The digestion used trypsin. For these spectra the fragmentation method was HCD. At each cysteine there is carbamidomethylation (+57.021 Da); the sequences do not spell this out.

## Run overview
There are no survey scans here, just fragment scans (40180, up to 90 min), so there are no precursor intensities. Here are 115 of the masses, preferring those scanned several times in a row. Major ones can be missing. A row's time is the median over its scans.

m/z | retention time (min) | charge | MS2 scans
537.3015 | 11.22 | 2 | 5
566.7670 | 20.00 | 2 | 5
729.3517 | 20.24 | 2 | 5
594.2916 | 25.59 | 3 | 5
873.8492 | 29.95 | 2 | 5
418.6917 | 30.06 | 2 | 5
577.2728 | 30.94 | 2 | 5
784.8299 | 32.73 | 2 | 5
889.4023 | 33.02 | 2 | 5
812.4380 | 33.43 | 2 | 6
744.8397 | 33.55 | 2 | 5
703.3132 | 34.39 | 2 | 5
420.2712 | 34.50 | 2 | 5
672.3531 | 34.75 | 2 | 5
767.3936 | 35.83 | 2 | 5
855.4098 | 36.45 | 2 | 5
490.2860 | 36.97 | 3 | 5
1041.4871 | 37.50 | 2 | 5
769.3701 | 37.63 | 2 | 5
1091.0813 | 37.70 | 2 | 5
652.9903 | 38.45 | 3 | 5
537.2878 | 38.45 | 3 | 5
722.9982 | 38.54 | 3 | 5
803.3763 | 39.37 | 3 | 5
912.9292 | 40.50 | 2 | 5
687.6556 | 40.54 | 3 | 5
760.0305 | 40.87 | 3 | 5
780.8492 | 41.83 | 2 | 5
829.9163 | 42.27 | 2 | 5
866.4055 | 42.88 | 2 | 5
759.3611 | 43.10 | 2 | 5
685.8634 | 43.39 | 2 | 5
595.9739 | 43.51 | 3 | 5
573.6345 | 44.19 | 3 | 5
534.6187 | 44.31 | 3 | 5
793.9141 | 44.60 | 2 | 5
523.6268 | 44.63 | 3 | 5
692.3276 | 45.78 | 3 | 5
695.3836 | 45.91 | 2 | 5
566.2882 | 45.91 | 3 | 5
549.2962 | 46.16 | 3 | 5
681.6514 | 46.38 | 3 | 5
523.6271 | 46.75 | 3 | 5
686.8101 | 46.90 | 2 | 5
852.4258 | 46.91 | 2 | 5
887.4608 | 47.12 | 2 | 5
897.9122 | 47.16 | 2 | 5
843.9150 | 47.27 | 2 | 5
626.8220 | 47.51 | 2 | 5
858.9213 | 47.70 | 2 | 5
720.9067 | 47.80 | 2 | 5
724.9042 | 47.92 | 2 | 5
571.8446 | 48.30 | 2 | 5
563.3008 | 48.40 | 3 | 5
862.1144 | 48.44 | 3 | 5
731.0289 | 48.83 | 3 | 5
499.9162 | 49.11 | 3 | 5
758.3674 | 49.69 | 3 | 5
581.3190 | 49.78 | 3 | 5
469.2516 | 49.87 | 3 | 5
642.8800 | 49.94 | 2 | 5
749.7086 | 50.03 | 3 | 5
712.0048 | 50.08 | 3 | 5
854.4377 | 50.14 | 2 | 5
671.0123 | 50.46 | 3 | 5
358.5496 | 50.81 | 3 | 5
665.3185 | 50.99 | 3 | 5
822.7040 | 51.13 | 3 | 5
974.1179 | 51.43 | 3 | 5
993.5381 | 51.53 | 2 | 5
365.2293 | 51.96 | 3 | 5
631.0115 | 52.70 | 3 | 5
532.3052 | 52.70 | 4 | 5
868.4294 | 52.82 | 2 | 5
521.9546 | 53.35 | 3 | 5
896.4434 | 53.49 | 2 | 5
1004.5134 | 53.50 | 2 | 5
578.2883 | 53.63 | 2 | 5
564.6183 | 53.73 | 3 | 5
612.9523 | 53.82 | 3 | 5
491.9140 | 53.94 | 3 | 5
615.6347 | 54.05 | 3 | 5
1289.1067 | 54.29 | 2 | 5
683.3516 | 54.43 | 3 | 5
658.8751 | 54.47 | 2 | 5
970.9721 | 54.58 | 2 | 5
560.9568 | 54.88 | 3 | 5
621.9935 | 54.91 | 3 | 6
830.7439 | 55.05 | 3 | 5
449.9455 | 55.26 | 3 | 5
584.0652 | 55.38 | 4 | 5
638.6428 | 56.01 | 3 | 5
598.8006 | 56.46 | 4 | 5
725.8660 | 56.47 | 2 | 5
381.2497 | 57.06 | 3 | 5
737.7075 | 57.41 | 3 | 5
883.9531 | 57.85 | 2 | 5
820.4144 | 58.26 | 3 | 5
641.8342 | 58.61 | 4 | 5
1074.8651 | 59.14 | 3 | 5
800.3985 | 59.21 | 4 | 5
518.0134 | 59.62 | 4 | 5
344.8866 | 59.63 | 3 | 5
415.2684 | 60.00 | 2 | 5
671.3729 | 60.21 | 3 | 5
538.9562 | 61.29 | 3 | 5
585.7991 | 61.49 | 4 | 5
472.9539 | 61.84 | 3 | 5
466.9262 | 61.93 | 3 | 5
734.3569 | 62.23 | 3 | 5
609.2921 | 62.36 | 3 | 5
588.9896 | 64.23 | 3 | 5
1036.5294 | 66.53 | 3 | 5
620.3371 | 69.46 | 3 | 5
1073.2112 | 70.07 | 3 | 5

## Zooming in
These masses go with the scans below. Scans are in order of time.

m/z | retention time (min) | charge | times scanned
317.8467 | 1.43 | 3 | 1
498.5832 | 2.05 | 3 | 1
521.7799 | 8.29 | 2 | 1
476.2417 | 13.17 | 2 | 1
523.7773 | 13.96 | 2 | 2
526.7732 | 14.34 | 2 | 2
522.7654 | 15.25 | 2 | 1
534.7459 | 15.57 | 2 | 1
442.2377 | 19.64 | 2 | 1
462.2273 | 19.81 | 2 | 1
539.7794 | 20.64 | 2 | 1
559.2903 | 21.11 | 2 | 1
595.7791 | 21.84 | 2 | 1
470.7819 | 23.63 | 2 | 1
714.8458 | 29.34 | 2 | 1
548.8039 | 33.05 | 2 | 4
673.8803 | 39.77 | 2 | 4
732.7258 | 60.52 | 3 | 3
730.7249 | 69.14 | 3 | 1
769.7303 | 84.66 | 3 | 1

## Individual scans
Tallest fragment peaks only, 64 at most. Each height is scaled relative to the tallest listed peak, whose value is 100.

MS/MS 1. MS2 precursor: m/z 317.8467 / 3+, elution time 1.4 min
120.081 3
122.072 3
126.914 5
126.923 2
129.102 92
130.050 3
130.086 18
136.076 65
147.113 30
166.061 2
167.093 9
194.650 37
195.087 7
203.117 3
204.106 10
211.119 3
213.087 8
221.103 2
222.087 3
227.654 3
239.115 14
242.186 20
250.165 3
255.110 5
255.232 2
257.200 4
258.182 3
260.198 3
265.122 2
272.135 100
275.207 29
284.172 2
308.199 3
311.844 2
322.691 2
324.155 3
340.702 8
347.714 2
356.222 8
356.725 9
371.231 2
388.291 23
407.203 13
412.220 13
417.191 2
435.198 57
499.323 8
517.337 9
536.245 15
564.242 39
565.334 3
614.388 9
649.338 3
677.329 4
Annotated peaks:
147.113: y1+
275.207: y2+
388.291: y3+
194.650: y3++
517.337: y4+
340.702: y5++
272.135: b2+
435.198: b3+
564.242: b4+
677.329: b5+
129.102: y1-H2O+
130.086: y1-NH3+
258.182: y2-NH3+
499.323: y4-H2O+
250.165: y4-H2O++
255.110: b2-NH3+
417.191: b3-H2O+
407.203: a3+
536.245: a4+
311.844: parent-H2O+++
242.186: int LK
371.231: int ELK
136.076: immonium Y
Top hit: RDYELKK
Match probability: 99%

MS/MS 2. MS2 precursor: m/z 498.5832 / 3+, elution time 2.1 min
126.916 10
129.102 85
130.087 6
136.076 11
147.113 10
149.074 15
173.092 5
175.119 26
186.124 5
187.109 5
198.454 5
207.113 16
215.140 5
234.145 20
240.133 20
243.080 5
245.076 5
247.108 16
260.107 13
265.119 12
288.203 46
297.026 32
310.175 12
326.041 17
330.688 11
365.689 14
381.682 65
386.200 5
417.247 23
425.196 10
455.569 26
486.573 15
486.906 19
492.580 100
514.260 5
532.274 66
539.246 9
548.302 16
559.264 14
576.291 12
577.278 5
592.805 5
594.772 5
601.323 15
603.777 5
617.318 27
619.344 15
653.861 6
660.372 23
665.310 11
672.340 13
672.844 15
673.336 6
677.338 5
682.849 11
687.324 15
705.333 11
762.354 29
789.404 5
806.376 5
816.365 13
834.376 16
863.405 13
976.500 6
Annotated peaks:
175.119: y1+
288.203: y2+
417.247: y3+
532.274: y4+
660.372: y5+
330.688: y5++
789.404: y6+
601.323: y9++
682.849: y10++
455.569: y10+++
577.278: b4+
705.333: b5+
834.376: b6+
539.246: b8++
603.777: b9++
514.260: y4-H2O+
386.200: y6-H2O++
592.805: y9-NH3++
559.264: b4-H2O+
687.324: b5-H2O+
816.365: b6-H2O+
594.772: b9-H2O++
265.119: a2+
677.338: a5+
806.376: a6+
492.580: parent-H2O+++
245.076: int DE
576.291: int YRQQ
136.076: immonium Y
Top hit: EYRQQEKDEIR
Match probability: 99%

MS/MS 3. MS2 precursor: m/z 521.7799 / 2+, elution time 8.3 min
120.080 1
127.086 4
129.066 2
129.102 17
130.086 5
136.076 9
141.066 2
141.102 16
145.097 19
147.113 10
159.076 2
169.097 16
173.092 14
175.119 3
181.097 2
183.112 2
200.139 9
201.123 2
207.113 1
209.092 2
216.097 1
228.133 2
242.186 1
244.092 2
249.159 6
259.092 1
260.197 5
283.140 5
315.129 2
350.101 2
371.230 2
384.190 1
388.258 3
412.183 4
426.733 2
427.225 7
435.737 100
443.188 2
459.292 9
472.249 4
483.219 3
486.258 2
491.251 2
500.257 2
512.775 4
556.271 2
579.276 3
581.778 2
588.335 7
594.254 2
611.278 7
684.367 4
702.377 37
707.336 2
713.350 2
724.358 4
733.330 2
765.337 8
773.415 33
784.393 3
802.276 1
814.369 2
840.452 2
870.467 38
Annotated peaks:
147.113: y1+
260.197: y2+
388.258: y3+
459.292: y4+
588.335: y5+
702.377: y6+
773.415: y7+
870.467: y8+
435.737: y8++
486.258: y9++
173.092: b2+
129.102: y1-H2O+
130.086: y1-NH3+
242.186: y2-H2O+
371.230: y3-NH3+
684.367: y6-H2O+
426.733: y8-H2O++
427.225: y8-NH3++
145.097: a2+
512.775: parent-H2O++
141.102: int PA-CO
169.097: int PA
216.097: int NE-CO
244.092: int NE
283.140: int PAN
315.129: int ANE
384.190: int TPAN
412.183: int PANE
443.188: int NEAQ
483.219: int PANEA
611.278: int PANEAQ
Top hit: ATPANEAQLK
Match probability: 99%

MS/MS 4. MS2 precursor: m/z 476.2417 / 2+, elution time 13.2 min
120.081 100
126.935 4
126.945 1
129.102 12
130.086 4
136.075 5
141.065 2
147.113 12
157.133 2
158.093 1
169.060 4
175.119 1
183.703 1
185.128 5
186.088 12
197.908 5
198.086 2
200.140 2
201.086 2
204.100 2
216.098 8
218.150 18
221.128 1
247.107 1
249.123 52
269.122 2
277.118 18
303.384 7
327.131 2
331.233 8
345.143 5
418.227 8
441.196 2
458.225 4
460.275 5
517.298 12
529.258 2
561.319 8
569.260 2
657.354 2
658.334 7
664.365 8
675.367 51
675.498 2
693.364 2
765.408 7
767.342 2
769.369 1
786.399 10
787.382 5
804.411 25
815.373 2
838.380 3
Annotated peaks:
147.113: y1+
218.150: y2+
331.233: y3+
460.275: y4+
561.319: y5+
675.367: y6+
804.411: y7+
277.118: b2+
129.102: y1-H2O+
130.086: y1-NH3+
200.140: y2-H2O+
657.354: y6-H2O+
658.334: y6-NH3+
786.399: y7-H2O+
787.382: y7-NH3+
249.123: a2+
157.133: int LA-CO
185.128: int LA
198.086: int NT-H2O
216.098: int NT
327.131: int ENT-H2O
345.143: int ENT
458.225: int NTEL
120.081: immonium F
Top hit: FENTELAK
Match probability: 99%
Further peaks fit a co-eluting peptide: ANTFVAEAK (2+), giving b2+ 186.088, y4+ 418.227, y5+ 517.298, y6+ 664.365, y7+ 765.408

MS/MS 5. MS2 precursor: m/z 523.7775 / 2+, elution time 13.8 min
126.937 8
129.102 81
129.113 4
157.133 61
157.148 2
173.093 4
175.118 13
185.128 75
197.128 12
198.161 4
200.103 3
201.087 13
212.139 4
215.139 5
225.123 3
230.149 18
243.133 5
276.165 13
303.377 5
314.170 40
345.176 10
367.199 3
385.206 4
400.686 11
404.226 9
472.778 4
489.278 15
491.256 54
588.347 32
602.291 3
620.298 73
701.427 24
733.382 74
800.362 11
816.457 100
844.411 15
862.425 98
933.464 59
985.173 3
Annotated peaks:
175.118: y1+
276.165: y2+
404.226: y3+
491.256: y4+
620.298: y5+
733.382: y6+
367.199: y6++
862.425: y7+
933.464: y8+
185.128: b2+
314.170: b3+
602.291: y5-H2O+
844.411: y7-H2O+
157.133: a2+
173.093: int AE-CO
201.087: int AE
215.139: int EL-CO
225.123: int EL-H2O
243.133: int EL
129.113: immonium R
Top hit: LAELESQTR
Match probability: 99%

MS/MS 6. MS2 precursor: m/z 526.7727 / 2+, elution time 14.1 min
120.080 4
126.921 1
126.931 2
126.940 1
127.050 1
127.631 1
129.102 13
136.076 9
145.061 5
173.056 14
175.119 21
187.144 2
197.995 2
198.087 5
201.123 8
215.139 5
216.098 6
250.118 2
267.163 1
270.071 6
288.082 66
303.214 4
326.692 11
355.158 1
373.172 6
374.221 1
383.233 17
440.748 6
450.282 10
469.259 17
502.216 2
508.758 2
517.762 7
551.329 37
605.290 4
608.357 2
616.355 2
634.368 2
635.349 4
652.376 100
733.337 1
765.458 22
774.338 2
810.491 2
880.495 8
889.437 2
Annotated peaks:
175.119: y1+
303.214: y2+
450.282: y3+
551.329: y4+
652.376: y5+
326.692: y5++
765.458: y6+
383.233: y6++
880.495: y7+
440.748: y7++
469.259: y8++
173.056: b2+
288.082: b3+
502.216: b5+
267.163: y4-H2O++
634.368: y5-H2O+
635.349: y5-NH3+
270.071: b3-H2O+
145.061: a2+
517.762: parent-H2O++
187.144: int IT-CO
215.139: int IT
120.080: immonium F
Top hit: DGDITTFKR
Match probability: 99%

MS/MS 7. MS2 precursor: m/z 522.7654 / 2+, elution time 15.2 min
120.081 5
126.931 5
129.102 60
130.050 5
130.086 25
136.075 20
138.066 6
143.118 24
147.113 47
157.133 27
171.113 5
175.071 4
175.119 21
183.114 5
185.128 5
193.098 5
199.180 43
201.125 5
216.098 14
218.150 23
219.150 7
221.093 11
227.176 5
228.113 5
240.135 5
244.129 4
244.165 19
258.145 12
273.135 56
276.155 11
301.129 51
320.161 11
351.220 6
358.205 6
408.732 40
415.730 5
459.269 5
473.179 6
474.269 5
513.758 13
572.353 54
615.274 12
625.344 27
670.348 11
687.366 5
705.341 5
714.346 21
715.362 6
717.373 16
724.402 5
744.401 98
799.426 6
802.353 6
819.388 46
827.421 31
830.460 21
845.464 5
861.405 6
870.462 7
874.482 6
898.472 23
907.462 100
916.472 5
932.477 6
Annotated peaks:
175.119: y1+
459.269: y4+
572.353: y5+
744.401: y7+
907.462: y8+
301.129: b2+
473.179: b4+
670.348: y6-NH3+
273.135: a2+
513.758: parent-H2O++
136.075: immonium Y
Top hit: HYGDLGNIR
Match probability: 99%

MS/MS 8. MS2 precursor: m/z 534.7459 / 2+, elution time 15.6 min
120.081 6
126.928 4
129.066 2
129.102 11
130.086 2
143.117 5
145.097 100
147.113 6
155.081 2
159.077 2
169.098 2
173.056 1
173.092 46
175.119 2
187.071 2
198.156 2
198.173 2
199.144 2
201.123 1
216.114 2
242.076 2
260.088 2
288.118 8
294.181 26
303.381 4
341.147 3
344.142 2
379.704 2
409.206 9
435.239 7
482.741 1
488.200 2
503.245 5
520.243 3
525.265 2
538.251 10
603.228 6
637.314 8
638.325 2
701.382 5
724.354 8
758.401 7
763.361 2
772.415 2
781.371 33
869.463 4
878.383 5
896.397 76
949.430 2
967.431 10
Annotated peaks:
147.113: y1+
294.181: y2+
409.206: y3+
538.251: y4+
637.314: y5+
724.354: y6+
781.371: y7+
896.397: y8+
967.431: y9+
173.092: b2+
288.118: b3+
129.102: y1-H2O+
130.086: y1-NH3+
520.243: y4-H2O+
763.361: y7-H2O+
878.383: y8-H2O+
949.430: y9-H2O+
155.081: b2-H2O+
145.097: a2+
159.077: int AD-CO
173.056: int DG
187.071: int AD
242.076: int DGS-H2O
260.088: int DGS
344.142: int VED
120.081: immonium F
Top hit: TADGSVEDFK
Match probability: 99%

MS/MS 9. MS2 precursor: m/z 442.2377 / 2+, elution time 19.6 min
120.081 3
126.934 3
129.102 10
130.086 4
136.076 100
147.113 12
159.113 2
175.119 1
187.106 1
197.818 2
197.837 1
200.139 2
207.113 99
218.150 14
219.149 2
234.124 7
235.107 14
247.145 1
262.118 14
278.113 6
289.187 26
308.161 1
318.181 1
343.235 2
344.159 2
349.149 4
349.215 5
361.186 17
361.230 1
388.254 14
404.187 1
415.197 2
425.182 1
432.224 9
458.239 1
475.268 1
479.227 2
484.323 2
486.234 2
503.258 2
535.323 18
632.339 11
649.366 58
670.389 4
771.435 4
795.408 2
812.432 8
Annotated peaks:
147.113: y1+
218.150: y2+
289.187: y3+
388.254: y4+
535.323: y5+
649.366: y6+
812.432: y7+
235.107: b2+
349.149: b3+
129.102: y1-H2O+
130.086: y1-NH3+
200.139: y2-H2O+
632.339: y6-NH3+
795.408: y7-NH3+
207.113: a2+
219.149: int FV-CO
234.124: int NF-CO
247.145: int FV
262.118: int NF
278.113: int YN
318.181: int FVA
361.186: int NFV
425.182: int YNF
432.224: int NFVA
120.081: immonium F
136.076: immonium Y
Top hit: AYNFVAAK
Match probability: 99%

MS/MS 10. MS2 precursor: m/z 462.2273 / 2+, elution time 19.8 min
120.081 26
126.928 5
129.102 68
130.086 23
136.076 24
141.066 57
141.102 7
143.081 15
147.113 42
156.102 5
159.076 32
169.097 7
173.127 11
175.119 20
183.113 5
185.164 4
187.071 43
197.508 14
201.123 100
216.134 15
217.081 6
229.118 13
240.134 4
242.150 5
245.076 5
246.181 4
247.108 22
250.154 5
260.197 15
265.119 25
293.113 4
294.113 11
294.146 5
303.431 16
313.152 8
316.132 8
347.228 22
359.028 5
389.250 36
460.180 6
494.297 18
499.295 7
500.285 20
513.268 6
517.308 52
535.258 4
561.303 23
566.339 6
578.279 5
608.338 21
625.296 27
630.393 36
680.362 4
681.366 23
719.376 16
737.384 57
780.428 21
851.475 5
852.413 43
Annotated peaks:
147.113: y1+
260.197: y2+
347.228: y3+
494.297: y4+
608.338: y5+
737.384: y6+
852.413: y7+
187.071: b2+
129.102: y1-H2O+
130.086: y1-NH3+
719.376: y6-H2O+
159.076: a2+
120.081: immonium F
Top hit: ADENFSLK
Match probability: 99%

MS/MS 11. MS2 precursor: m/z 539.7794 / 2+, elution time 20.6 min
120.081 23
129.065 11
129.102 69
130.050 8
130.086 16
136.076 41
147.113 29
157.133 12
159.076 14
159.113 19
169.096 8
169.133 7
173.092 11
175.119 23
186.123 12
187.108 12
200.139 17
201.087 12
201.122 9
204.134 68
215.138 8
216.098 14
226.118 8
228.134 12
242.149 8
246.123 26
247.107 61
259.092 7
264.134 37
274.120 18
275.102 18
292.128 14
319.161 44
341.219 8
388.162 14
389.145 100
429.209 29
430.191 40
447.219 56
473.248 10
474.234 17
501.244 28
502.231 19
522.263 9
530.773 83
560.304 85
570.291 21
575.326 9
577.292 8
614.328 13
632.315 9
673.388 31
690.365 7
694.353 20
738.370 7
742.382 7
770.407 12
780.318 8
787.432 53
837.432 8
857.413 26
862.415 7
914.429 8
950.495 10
Annotated peaks:
147.113: y1+
204.134: y2+
319.161: y3+
447.219: y4+
560.304: y5+
673.388: y6+
787.432: y7+
950.495: y8+
292.128: b2+
129.102: y1-H2O+
130.086: y1-NH3+
186.123: y2-H2O+
187.108: y2-NH3+
429.209: y4-H2O+
430.191: y4-NH3+
770.407: y7-NH3+
274.120: b2-H2O+
275.102: b2-NH3+
388.162: b3-H2O+
389.145: b3-NH3+
501.244: b4-H2O+
502.231: b4-NH3+
614.328: b5-H2O+
742.382: b6-H2O+
857.413: b7-H2O+
914.429: b8-H2O+
264.134: a2+
530.773: parent-H2O++
200.139: int NL-CO
228.134: int NL
242.149: int IQ
341.219: int NLI
136.076: immonium Y
Top hit: QYNLIQDGK
Match probability: 99%

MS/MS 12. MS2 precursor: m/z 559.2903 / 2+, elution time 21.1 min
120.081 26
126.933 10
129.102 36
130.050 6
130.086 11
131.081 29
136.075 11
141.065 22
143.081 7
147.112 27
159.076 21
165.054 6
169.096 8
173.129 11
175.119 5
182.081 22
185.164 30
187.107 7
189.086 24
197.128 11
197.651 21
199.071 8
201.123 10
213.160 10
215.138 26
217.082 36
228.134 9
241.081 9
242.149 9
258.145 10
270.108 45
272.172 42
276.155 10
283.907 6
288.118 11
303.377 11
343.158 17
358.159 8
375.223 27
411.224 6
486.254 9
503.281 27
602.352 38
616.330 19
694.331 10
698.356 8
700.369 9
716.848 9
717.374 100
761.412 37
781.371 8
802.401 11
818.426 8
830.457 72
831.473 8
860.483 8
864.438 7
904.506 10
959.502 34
Annotated peaks:
147.112: y1+
276.155: y2+
375.223: y3+
503.281: y4+
602.352: y5+
717.374: y6+
830.457: y7+
959.502: y8+
159.076: b2+
288.118: b3+
129.102: y1-H2O+
130.086: y1-NH3+
258.145: y2-H2O+
486.254: y4-NH3+
141.065: b2-H2O+
270.108: b3-H2O+
131.081: a2+
189.086: int SE-CO
199.071: int SE-H2O
217.082: int SE
228.134: int VQ
343.158: int DVQ
358.159: int ELD
Top hit: ASELDVQVEK
Match probability: 99%

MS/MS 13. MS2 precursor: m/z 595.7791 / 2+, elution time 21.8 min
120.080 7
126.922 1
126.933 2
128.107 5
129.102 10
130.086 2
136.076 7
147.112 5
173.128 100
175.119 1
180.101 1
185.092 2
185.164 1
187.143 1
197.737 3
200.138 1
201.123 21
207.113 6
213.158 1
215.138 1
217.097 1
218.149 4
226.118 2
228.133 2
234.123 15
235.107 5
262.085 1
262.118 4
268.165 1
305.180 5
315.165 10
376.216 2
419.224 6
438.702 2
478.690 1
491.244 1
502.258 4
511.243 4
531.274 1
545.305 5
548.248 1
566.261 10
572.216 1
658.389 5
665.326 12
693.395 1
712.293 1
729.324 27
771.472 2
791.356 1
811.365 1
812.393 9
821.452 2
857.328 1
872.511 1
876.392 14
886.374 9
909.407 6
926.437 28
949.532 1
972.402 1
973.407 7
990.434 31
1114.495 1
Annotated peaks:
147.112: y1+
218.149: y2+
305.180: y3+
419.224: y4+
566.261: y5+
729.324: y6+
876.392: y7+
438.702: y7++
990.434: y8+
201.123: b2+
315.165: b3+
886.374: b7+
973.407: b8+
129.102: y1-H2O+
130.086: y1-NH3+
200.138: y2-H2O+
502.258: y5-CH4SO+
548.248: y5-H2O+
665.326: y6-CH4SO+
712.293: y6-NH3+
812.393: y7-CH4SO+
926.437: y8-CH4SO+
909.407: b8-CH4SO+
173.128: a2+
228.133: int IN
234.123: int NF-CO
262.085: int M(ox)N
262.118: int NF
572.216: int NFYM(ox)
120.080: immonium F
136.076: immonium Y
Top hit: SINFYM(ox)NSAK
Match probability: 99%

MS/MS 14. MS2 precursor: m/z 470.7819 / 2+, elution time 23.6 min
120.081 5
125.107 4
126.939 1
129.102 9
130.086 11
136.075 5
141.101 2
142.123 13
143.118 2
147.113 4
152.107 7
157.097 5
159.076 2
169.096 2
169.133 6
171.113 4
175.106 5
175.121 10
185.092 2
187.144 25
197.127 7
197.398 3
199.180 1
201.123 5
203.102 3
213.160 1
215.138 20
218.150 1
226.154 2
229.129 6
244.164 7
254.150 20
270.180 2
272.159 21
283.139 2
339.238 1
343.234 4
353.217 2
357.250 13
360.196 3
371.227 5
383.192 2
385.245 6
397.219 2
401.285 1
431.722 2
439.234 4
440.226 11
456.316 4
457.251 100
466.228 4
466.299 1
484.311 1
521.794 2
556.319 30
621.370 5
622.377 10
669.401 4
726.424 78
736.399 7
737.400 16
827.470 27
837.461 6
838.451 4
Annotated peaks:
360.196: y3+
457.251: y4+
229.129: y4++
556.319: y5+
669.401: y6+
726.424: y7+
827.470: y8+
215.138: b2+
272.159: b3+
385.245: b4+
484.311: b5+
440.226: y4-NH3+
197.127: b2-H2O+
254.150: b3-H2O+
466.299: b5-H2O+
187.144: a2+
244.164: a3+
357.250: a4+
456.316: a5+
143.118: int GL-CO
159.076: int TG
171.113: int GL
213.160: int LV
270.180: int GLV
283.139: int PGQ
371.227: int TGLV
Top hit: LTGLVPGQR
Match probability: 99%

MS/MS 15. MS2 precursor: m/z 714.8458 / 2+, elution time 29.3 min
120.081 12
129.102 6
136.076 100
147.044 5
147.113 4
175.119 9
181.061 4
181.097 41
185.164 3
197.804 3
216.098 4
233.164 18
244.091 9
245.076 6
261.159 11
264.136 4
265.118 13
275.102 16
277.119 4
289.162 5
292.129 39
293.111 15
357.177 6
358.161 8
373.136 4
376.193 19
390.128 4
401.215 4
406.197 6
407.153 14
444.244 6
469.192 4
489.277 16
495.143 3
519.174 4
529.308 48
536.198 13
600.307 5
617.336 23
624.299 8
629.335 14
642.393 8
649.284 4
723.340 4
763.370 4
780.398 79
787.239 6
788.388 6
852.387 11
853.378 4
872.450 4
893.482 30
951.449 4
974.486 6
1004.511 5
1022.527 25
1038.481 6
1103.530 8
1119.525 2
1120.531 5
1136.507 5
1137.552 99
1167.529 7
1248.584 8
Annotated peaks:
175.119: y1+
289.162: y2+
376.193: y3+
489.277: y4+
617.336: y5+
780.398: y6+
893.482: y7+
1022.527: y8+
1137.552: y9+
292.129: b2+
407.153: b3+
536.198: b4+
649.284: b5+
600.307: y5-NH3+
763.370: y6-NH3+
1004.511: y8-H2O+
1120.531: y9-NH3+
1248.584: y10-NH3+
624.299: y10-H2O++
275.102: b2-NH3+
390.128: b3-NH3+
519.174: b4-NH3+
264.136: a2+
216.098: int QD-CO
244.091: int QD
245.076: int DE
358.161: int DEI
373.136: int QDE
406.197: int EIY
136.076: immonium Y
Top hit: YQDEIYQLSNR
Match probability: 90%

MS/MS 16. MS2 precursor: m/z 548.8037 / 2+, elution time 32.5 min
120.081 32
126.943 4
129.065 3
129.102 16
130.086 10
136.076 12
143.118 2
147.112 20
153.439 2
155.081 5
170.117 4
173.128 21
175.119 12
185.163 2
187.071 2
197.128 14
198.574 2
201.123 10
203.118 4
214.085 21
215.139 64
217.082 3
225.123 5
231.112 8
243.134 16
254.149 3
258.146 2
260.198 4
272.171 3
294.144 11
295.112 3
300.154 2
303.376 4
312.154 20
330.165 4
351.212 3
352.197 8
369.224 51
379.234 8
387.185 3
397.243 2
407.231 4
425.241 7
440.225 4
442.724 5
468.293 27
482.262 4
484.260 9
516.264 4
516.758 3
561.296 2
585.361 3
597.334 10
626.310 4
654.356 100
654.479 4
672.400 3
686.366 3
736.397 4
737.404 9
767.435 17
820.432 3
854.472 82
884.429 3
Annotated peaks:
175.119: y1+
272.171: y2+
369.224: y3+
468.293: y4+
597.334: y5+
654.356: y6+
767.435: y7+
854.472: y8+
243.134: b2+
330.165: b3+
351.212: y3-H2O+
352.197: y3-NH3+
225.123: b2-H2O+
312.154: b3-H2O+
425.241: b4-H2O+
482.262: b5-H2O+
215.139: a2+
173.128: int IS-CO
187.071: int GE
197.128: int VP
201.123: int IS
258.146: int SLG
300.154: int LGE
387.185: int SLGE
Top hit: EISLGEVPPR
Match probability: 99%

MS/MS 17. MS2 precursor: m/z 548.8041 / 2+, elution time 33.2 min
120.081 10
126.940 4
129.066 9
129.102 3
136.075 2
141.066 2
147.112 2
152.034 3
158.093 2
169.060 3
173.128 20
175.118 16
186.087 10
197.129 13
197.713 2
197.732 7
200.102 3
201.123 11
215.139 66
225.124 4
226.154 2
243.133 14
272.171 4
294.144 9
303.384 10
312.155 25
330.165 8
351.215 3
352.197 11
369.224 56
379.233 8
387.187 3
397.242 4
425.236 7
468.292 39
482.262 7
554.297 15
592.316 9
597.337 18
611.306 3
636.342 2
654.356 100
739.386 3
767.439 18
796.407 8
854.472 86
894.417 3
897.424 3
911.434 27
Same precursor as scan 16. The peaks in common include scan 16's y1+, y2+, y3+, y4+, y5+, y6+, y7+ and y8+.
Annotated peaks:
175.118: y1+
272.171: y2+
369.224: y3+
468.292: y4+
597.337: y5+
654.356: y6+
767.439: y7+
854.472: y8+
243.133: b2+
330.165: b3+
158.093: y1-NH3+
351.215: y3-H2O+
352.197: y3-NH3+
636.342: y6-H2O+
225.124: b2-H2O+
312.155: b3-H2O+
425.236: b4-H2O+
482.262: b5-H2O+
611.306: b6-H2O+
215.139: a2+
173.128: int IS-CO
197.129: int VP
201.123: int IS
387.187: int SLGE
Top hit: EISLGEVPPR
Match probability: 99%

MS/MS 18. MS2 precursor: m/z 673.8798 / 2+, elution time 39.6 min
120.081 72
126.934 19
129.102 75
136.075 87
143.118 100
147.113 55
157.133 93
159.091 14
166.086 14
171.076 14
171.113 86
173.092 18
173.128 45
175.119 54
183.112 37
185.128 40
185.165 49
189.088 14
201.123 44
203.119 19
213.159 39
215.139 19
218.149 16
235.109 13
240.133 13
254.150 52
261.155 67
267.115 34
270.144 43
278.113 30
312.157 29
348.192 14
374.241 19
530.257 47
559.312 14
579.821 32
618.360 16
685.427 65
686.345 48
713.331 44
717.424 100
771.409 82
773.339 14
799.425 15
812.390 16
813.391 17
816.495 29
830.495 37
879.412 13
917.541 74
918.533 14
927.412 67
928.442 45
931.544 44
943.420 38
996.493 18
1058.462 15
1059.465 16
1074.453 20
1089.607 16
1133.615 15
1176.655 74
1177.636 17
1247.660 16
Annotated peaks:
147.113: y1+
261.155: y2+
374.241: y3+
717.424: y6+
830.495: y7+
931.544: y8+
1089.607: y10+
1176.655: y11+
1247.660: y12+
171.113: b2+
129.102: y1-H2O+
579.821: y11-H2O++
240.133: b3-H2O+
143.118: a2+
Top hit: VASGTTLTEIINK
Match probability: 99%

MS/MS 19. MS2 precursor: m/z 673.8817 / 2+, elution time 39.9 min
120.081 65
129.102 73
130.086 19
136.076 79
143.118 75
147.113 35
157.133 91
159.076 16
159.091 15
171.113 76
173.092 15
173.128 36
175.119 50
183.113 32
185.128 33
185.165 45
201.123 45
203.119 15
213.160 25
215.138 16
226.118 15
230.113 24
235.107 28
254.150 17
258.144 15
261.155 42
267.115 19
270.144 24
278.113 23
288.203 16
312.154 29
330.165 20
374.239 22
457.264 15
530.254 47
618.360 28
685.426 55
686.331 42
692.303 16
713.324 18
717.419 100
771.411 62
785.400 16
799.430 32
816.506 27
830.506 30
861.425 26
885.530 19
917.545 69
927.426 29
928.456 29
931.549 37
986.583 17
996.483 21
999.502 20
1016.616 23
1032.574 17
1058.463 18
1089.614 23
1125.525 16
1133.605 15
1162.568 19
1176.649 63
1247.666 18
Same precursor as scan 18 and at about the same time. Recurring here: scan 18's y1+, y2+, y3+, y6+, y7+, y8+, y10+ and y11+.
Annotated peaks:
147.113: y1+
261.155: y2+
374.239: y3+
717.419: y6+
830.506: y7+
931.549: y8+
1089.614: y10+
1176.649: y11+
171.113: b2+
258.144: b3+
129.102: y1-H2O+
130.086: y1-NH3+
143.118: a2+
457.264: int LTEI
Top hit: VASGTTLTEIINK
Match probability: 99%

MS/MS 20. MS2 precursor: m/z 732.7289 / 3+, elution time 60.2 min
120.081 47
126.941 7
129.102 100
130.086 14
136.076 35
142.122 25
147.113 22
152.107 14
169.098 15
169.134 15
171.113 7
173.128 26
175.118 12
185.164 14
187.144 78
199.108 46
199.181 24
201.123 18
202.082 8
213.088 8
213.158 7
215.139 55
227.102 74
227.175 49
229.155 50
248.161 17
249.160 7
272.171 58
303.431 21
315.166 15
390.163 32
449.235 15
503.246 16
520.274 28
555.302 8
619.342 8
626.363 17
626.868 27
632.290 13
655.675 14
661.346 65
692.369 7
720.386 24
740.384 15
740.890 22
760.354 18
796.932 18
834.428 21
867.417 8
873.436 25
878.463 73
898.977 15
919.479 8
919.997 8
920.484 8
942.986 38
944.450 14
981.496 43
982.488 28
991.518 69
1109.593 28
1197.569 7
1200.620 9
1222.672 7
Annotated peaks:
147.113: y1+
248.161: y2+
449.235: y4+
520.274: y5+
720.386: y7+
834.428: y8+
981.496: y9+
1109.593: y10+
555.302: y10++
1222.672: y11+
740.384: y13++
796.932: y14++
878.463: y15++
942.986: y16++
991.518: y17++
661.346: y17+++
215.139: b2+
129.102: y1-H2O+
130.086: y1-NH3+
503.246: y5-NH3+
187.144: a2+
171.113: int TP-CO
173.128: int SI-CO
199.108: int TP
201.123: int SI
202.082: int NS
227.102: int PE
315.166: int NSI
390.163: int PEY
632.290: int PEYLE
760.354: int PEYLEQ
120.081: immonium F
136.076: immonium Y
740.890: y13++ 13C
Top hit: LTPEYLEQIKFNSIASNTK
Match probability: 90%

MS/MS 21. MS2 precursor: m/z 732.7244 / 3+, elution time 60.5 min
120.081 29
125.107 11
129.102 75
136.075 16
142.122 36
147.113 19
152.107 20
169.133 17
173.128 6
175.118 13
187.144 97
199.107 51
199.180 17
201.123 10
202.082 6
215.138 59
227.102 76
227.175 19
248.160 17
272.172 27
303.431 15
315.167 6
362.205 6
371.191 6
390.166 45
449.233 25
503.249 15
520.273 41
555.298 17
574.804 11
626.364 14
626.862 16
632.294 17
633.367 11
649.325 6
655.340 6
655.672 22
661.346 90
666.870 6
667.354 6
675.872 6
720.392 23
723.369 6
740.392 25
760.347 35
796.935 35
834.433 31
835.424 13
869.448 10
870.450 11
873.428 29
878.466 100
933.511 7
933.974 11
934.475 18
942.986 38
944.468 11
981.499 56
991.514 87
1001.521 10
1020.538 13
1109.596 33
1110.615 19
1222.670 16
Same precursor as scan 20 and at about the same time. Recurring here: that scan's y10++, y11+, y13++, y14++, y15++, y16++, y17++ and y17+++.
Annotated peaks:
147.113: y1+
248.160: y2+
362.205: y3+
449.233: y4+
520.273: y5+
720.392: y7+
834.433: y8+
981.499: y9+
1109.596: y10+
555.298: y10++
1222.670: y11+
675.872: y12++
740.392: y13++
796.935: y14++
878.466: y15++
942.986: y16++
991.514: y17++
661.346: y17+++
215.138: b2+
129.102: y1-H2O+
503.249: y5-NH3+
666.870: y12-H2O++
667.354: y12-NH3++
933.974: y16-H2O++
934.475: y16-NH3++
187.144: a2+
173.128: int SI-CO
199.107: int TP
201.123: int SI
202.082: int NS
227.102: int PE
315.167: int NSI
371.191: int LEQ
390.166: int PEY
632.294: int PEYLE
760.347: int PEYLEQ
120.081: immonium F
136.075: immonium Y
Top hit: LTPEYLEQIKFNSIASNTK
Match probability: 99%

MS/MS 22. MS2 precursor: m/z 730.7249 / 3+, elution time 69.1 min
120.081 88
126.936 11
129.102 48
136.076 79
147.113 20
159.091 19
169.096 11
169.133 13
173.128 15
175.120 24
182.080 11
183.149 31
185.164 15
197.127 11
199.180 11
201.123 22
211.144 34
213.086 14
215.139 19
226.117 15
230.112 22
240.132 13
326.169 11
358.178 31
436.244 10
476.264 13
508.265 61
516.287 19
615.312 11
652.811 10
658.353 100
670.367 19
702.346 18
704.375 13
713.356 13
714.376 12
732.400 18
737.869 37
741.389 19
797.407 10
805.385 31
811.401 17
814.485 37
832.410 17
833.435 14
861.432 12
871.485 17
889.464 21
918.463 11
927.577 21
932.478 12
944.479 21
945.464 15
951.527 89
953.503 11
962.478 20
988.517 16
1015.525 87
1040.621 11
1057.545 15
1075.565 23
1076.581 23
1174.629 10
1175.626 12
Annotated peaks:
175.120: y1+
658.353: y6+
805.385: y7+
918.463: y8+
1015.525: y9+
508.265: y9++
732.400: b6+
861.432: b7+
962.478: b8+
1075.565: b9+
1174.629: b10+
741.389: y7-CH4SO+
951.527: y9-CH4SO+
476.264: y9-CH4SO++
240.132: b2-H2O+
615.312: b5-H2O+
714.376: b6-H2O+
944.479: b8-H2O+
945.464: b8-NH3+
1057.545: b9-H2O+
833.435: a7+
358.178: int PLM(ox)
120.081: immonium F
1175.626: b10+ 13C
Top hit: EKDFLVETLVPLM(ox)PSLGER selected as M+1
Match probability: 99%

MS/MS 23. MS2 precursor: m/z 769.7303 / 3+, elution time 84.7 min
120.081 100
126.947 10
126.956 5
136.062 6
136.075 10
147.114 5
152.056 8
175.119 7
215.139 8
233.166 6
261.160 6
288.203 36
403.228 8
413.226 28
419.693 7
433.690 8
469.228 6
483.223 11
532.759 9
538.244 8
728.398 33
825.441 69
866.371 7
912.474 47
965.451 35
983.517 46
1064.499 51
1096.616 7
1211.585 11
Annotated peaks:
175.119: y1+
288.203: y2+
403.228: y3+
728.398: y6+
825.441: y7+
413.226: y7++
912.474: y8+
983.517: y9+
1096.616: y10+
866.371: b7+
965.451: b8+
1064.499: b9+
1211.585: b10+
233.166: int FI-CO
261.160: int FI
120.081: immonium F
Top hit: TPEFM(ox)PFVVFIASPPIDDLR
Match probability: 99%

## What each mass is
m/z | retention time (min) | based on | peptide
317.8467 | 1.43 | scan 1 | RDYELKK
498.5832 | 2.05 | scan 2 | EYRQQEKDEIR
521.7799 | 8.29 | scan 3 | ATPANEAQLK
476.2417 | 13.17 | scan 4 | FENTELAK
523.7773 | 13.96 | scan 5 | LAELESQTR
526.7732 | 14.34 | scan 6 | DGDITTFKR
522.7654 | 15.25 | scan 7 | HYGDLGNIR
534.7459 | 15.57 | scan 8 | TADGSVEDFK
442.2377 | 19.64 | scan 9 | AYNFVAAK
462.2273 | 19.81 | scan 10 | ADENFSLK
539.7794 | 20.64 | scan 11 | QYNLIQDGK
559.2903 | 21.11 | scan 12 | ASELDVQVEK
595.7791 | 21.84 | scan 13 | SINFYM(ox)NSAK
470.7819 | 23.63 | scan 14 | LTGLVPGQR
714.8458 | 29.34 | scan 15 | YQDEIYQLSNR
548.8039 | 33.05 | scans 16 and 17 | EISLGEVPPR
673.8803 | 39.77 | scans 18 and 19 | VASGTTLTEIINK
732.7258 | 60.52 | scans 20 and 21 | LTPEYLEQIKFNSIASNTK
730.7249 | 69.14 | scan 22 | EKDFLVETLVPLM(ox)PSLGER selected as M+1
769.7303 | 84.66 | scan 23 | TPEFM(ox)PFVVFIASPPIDDLR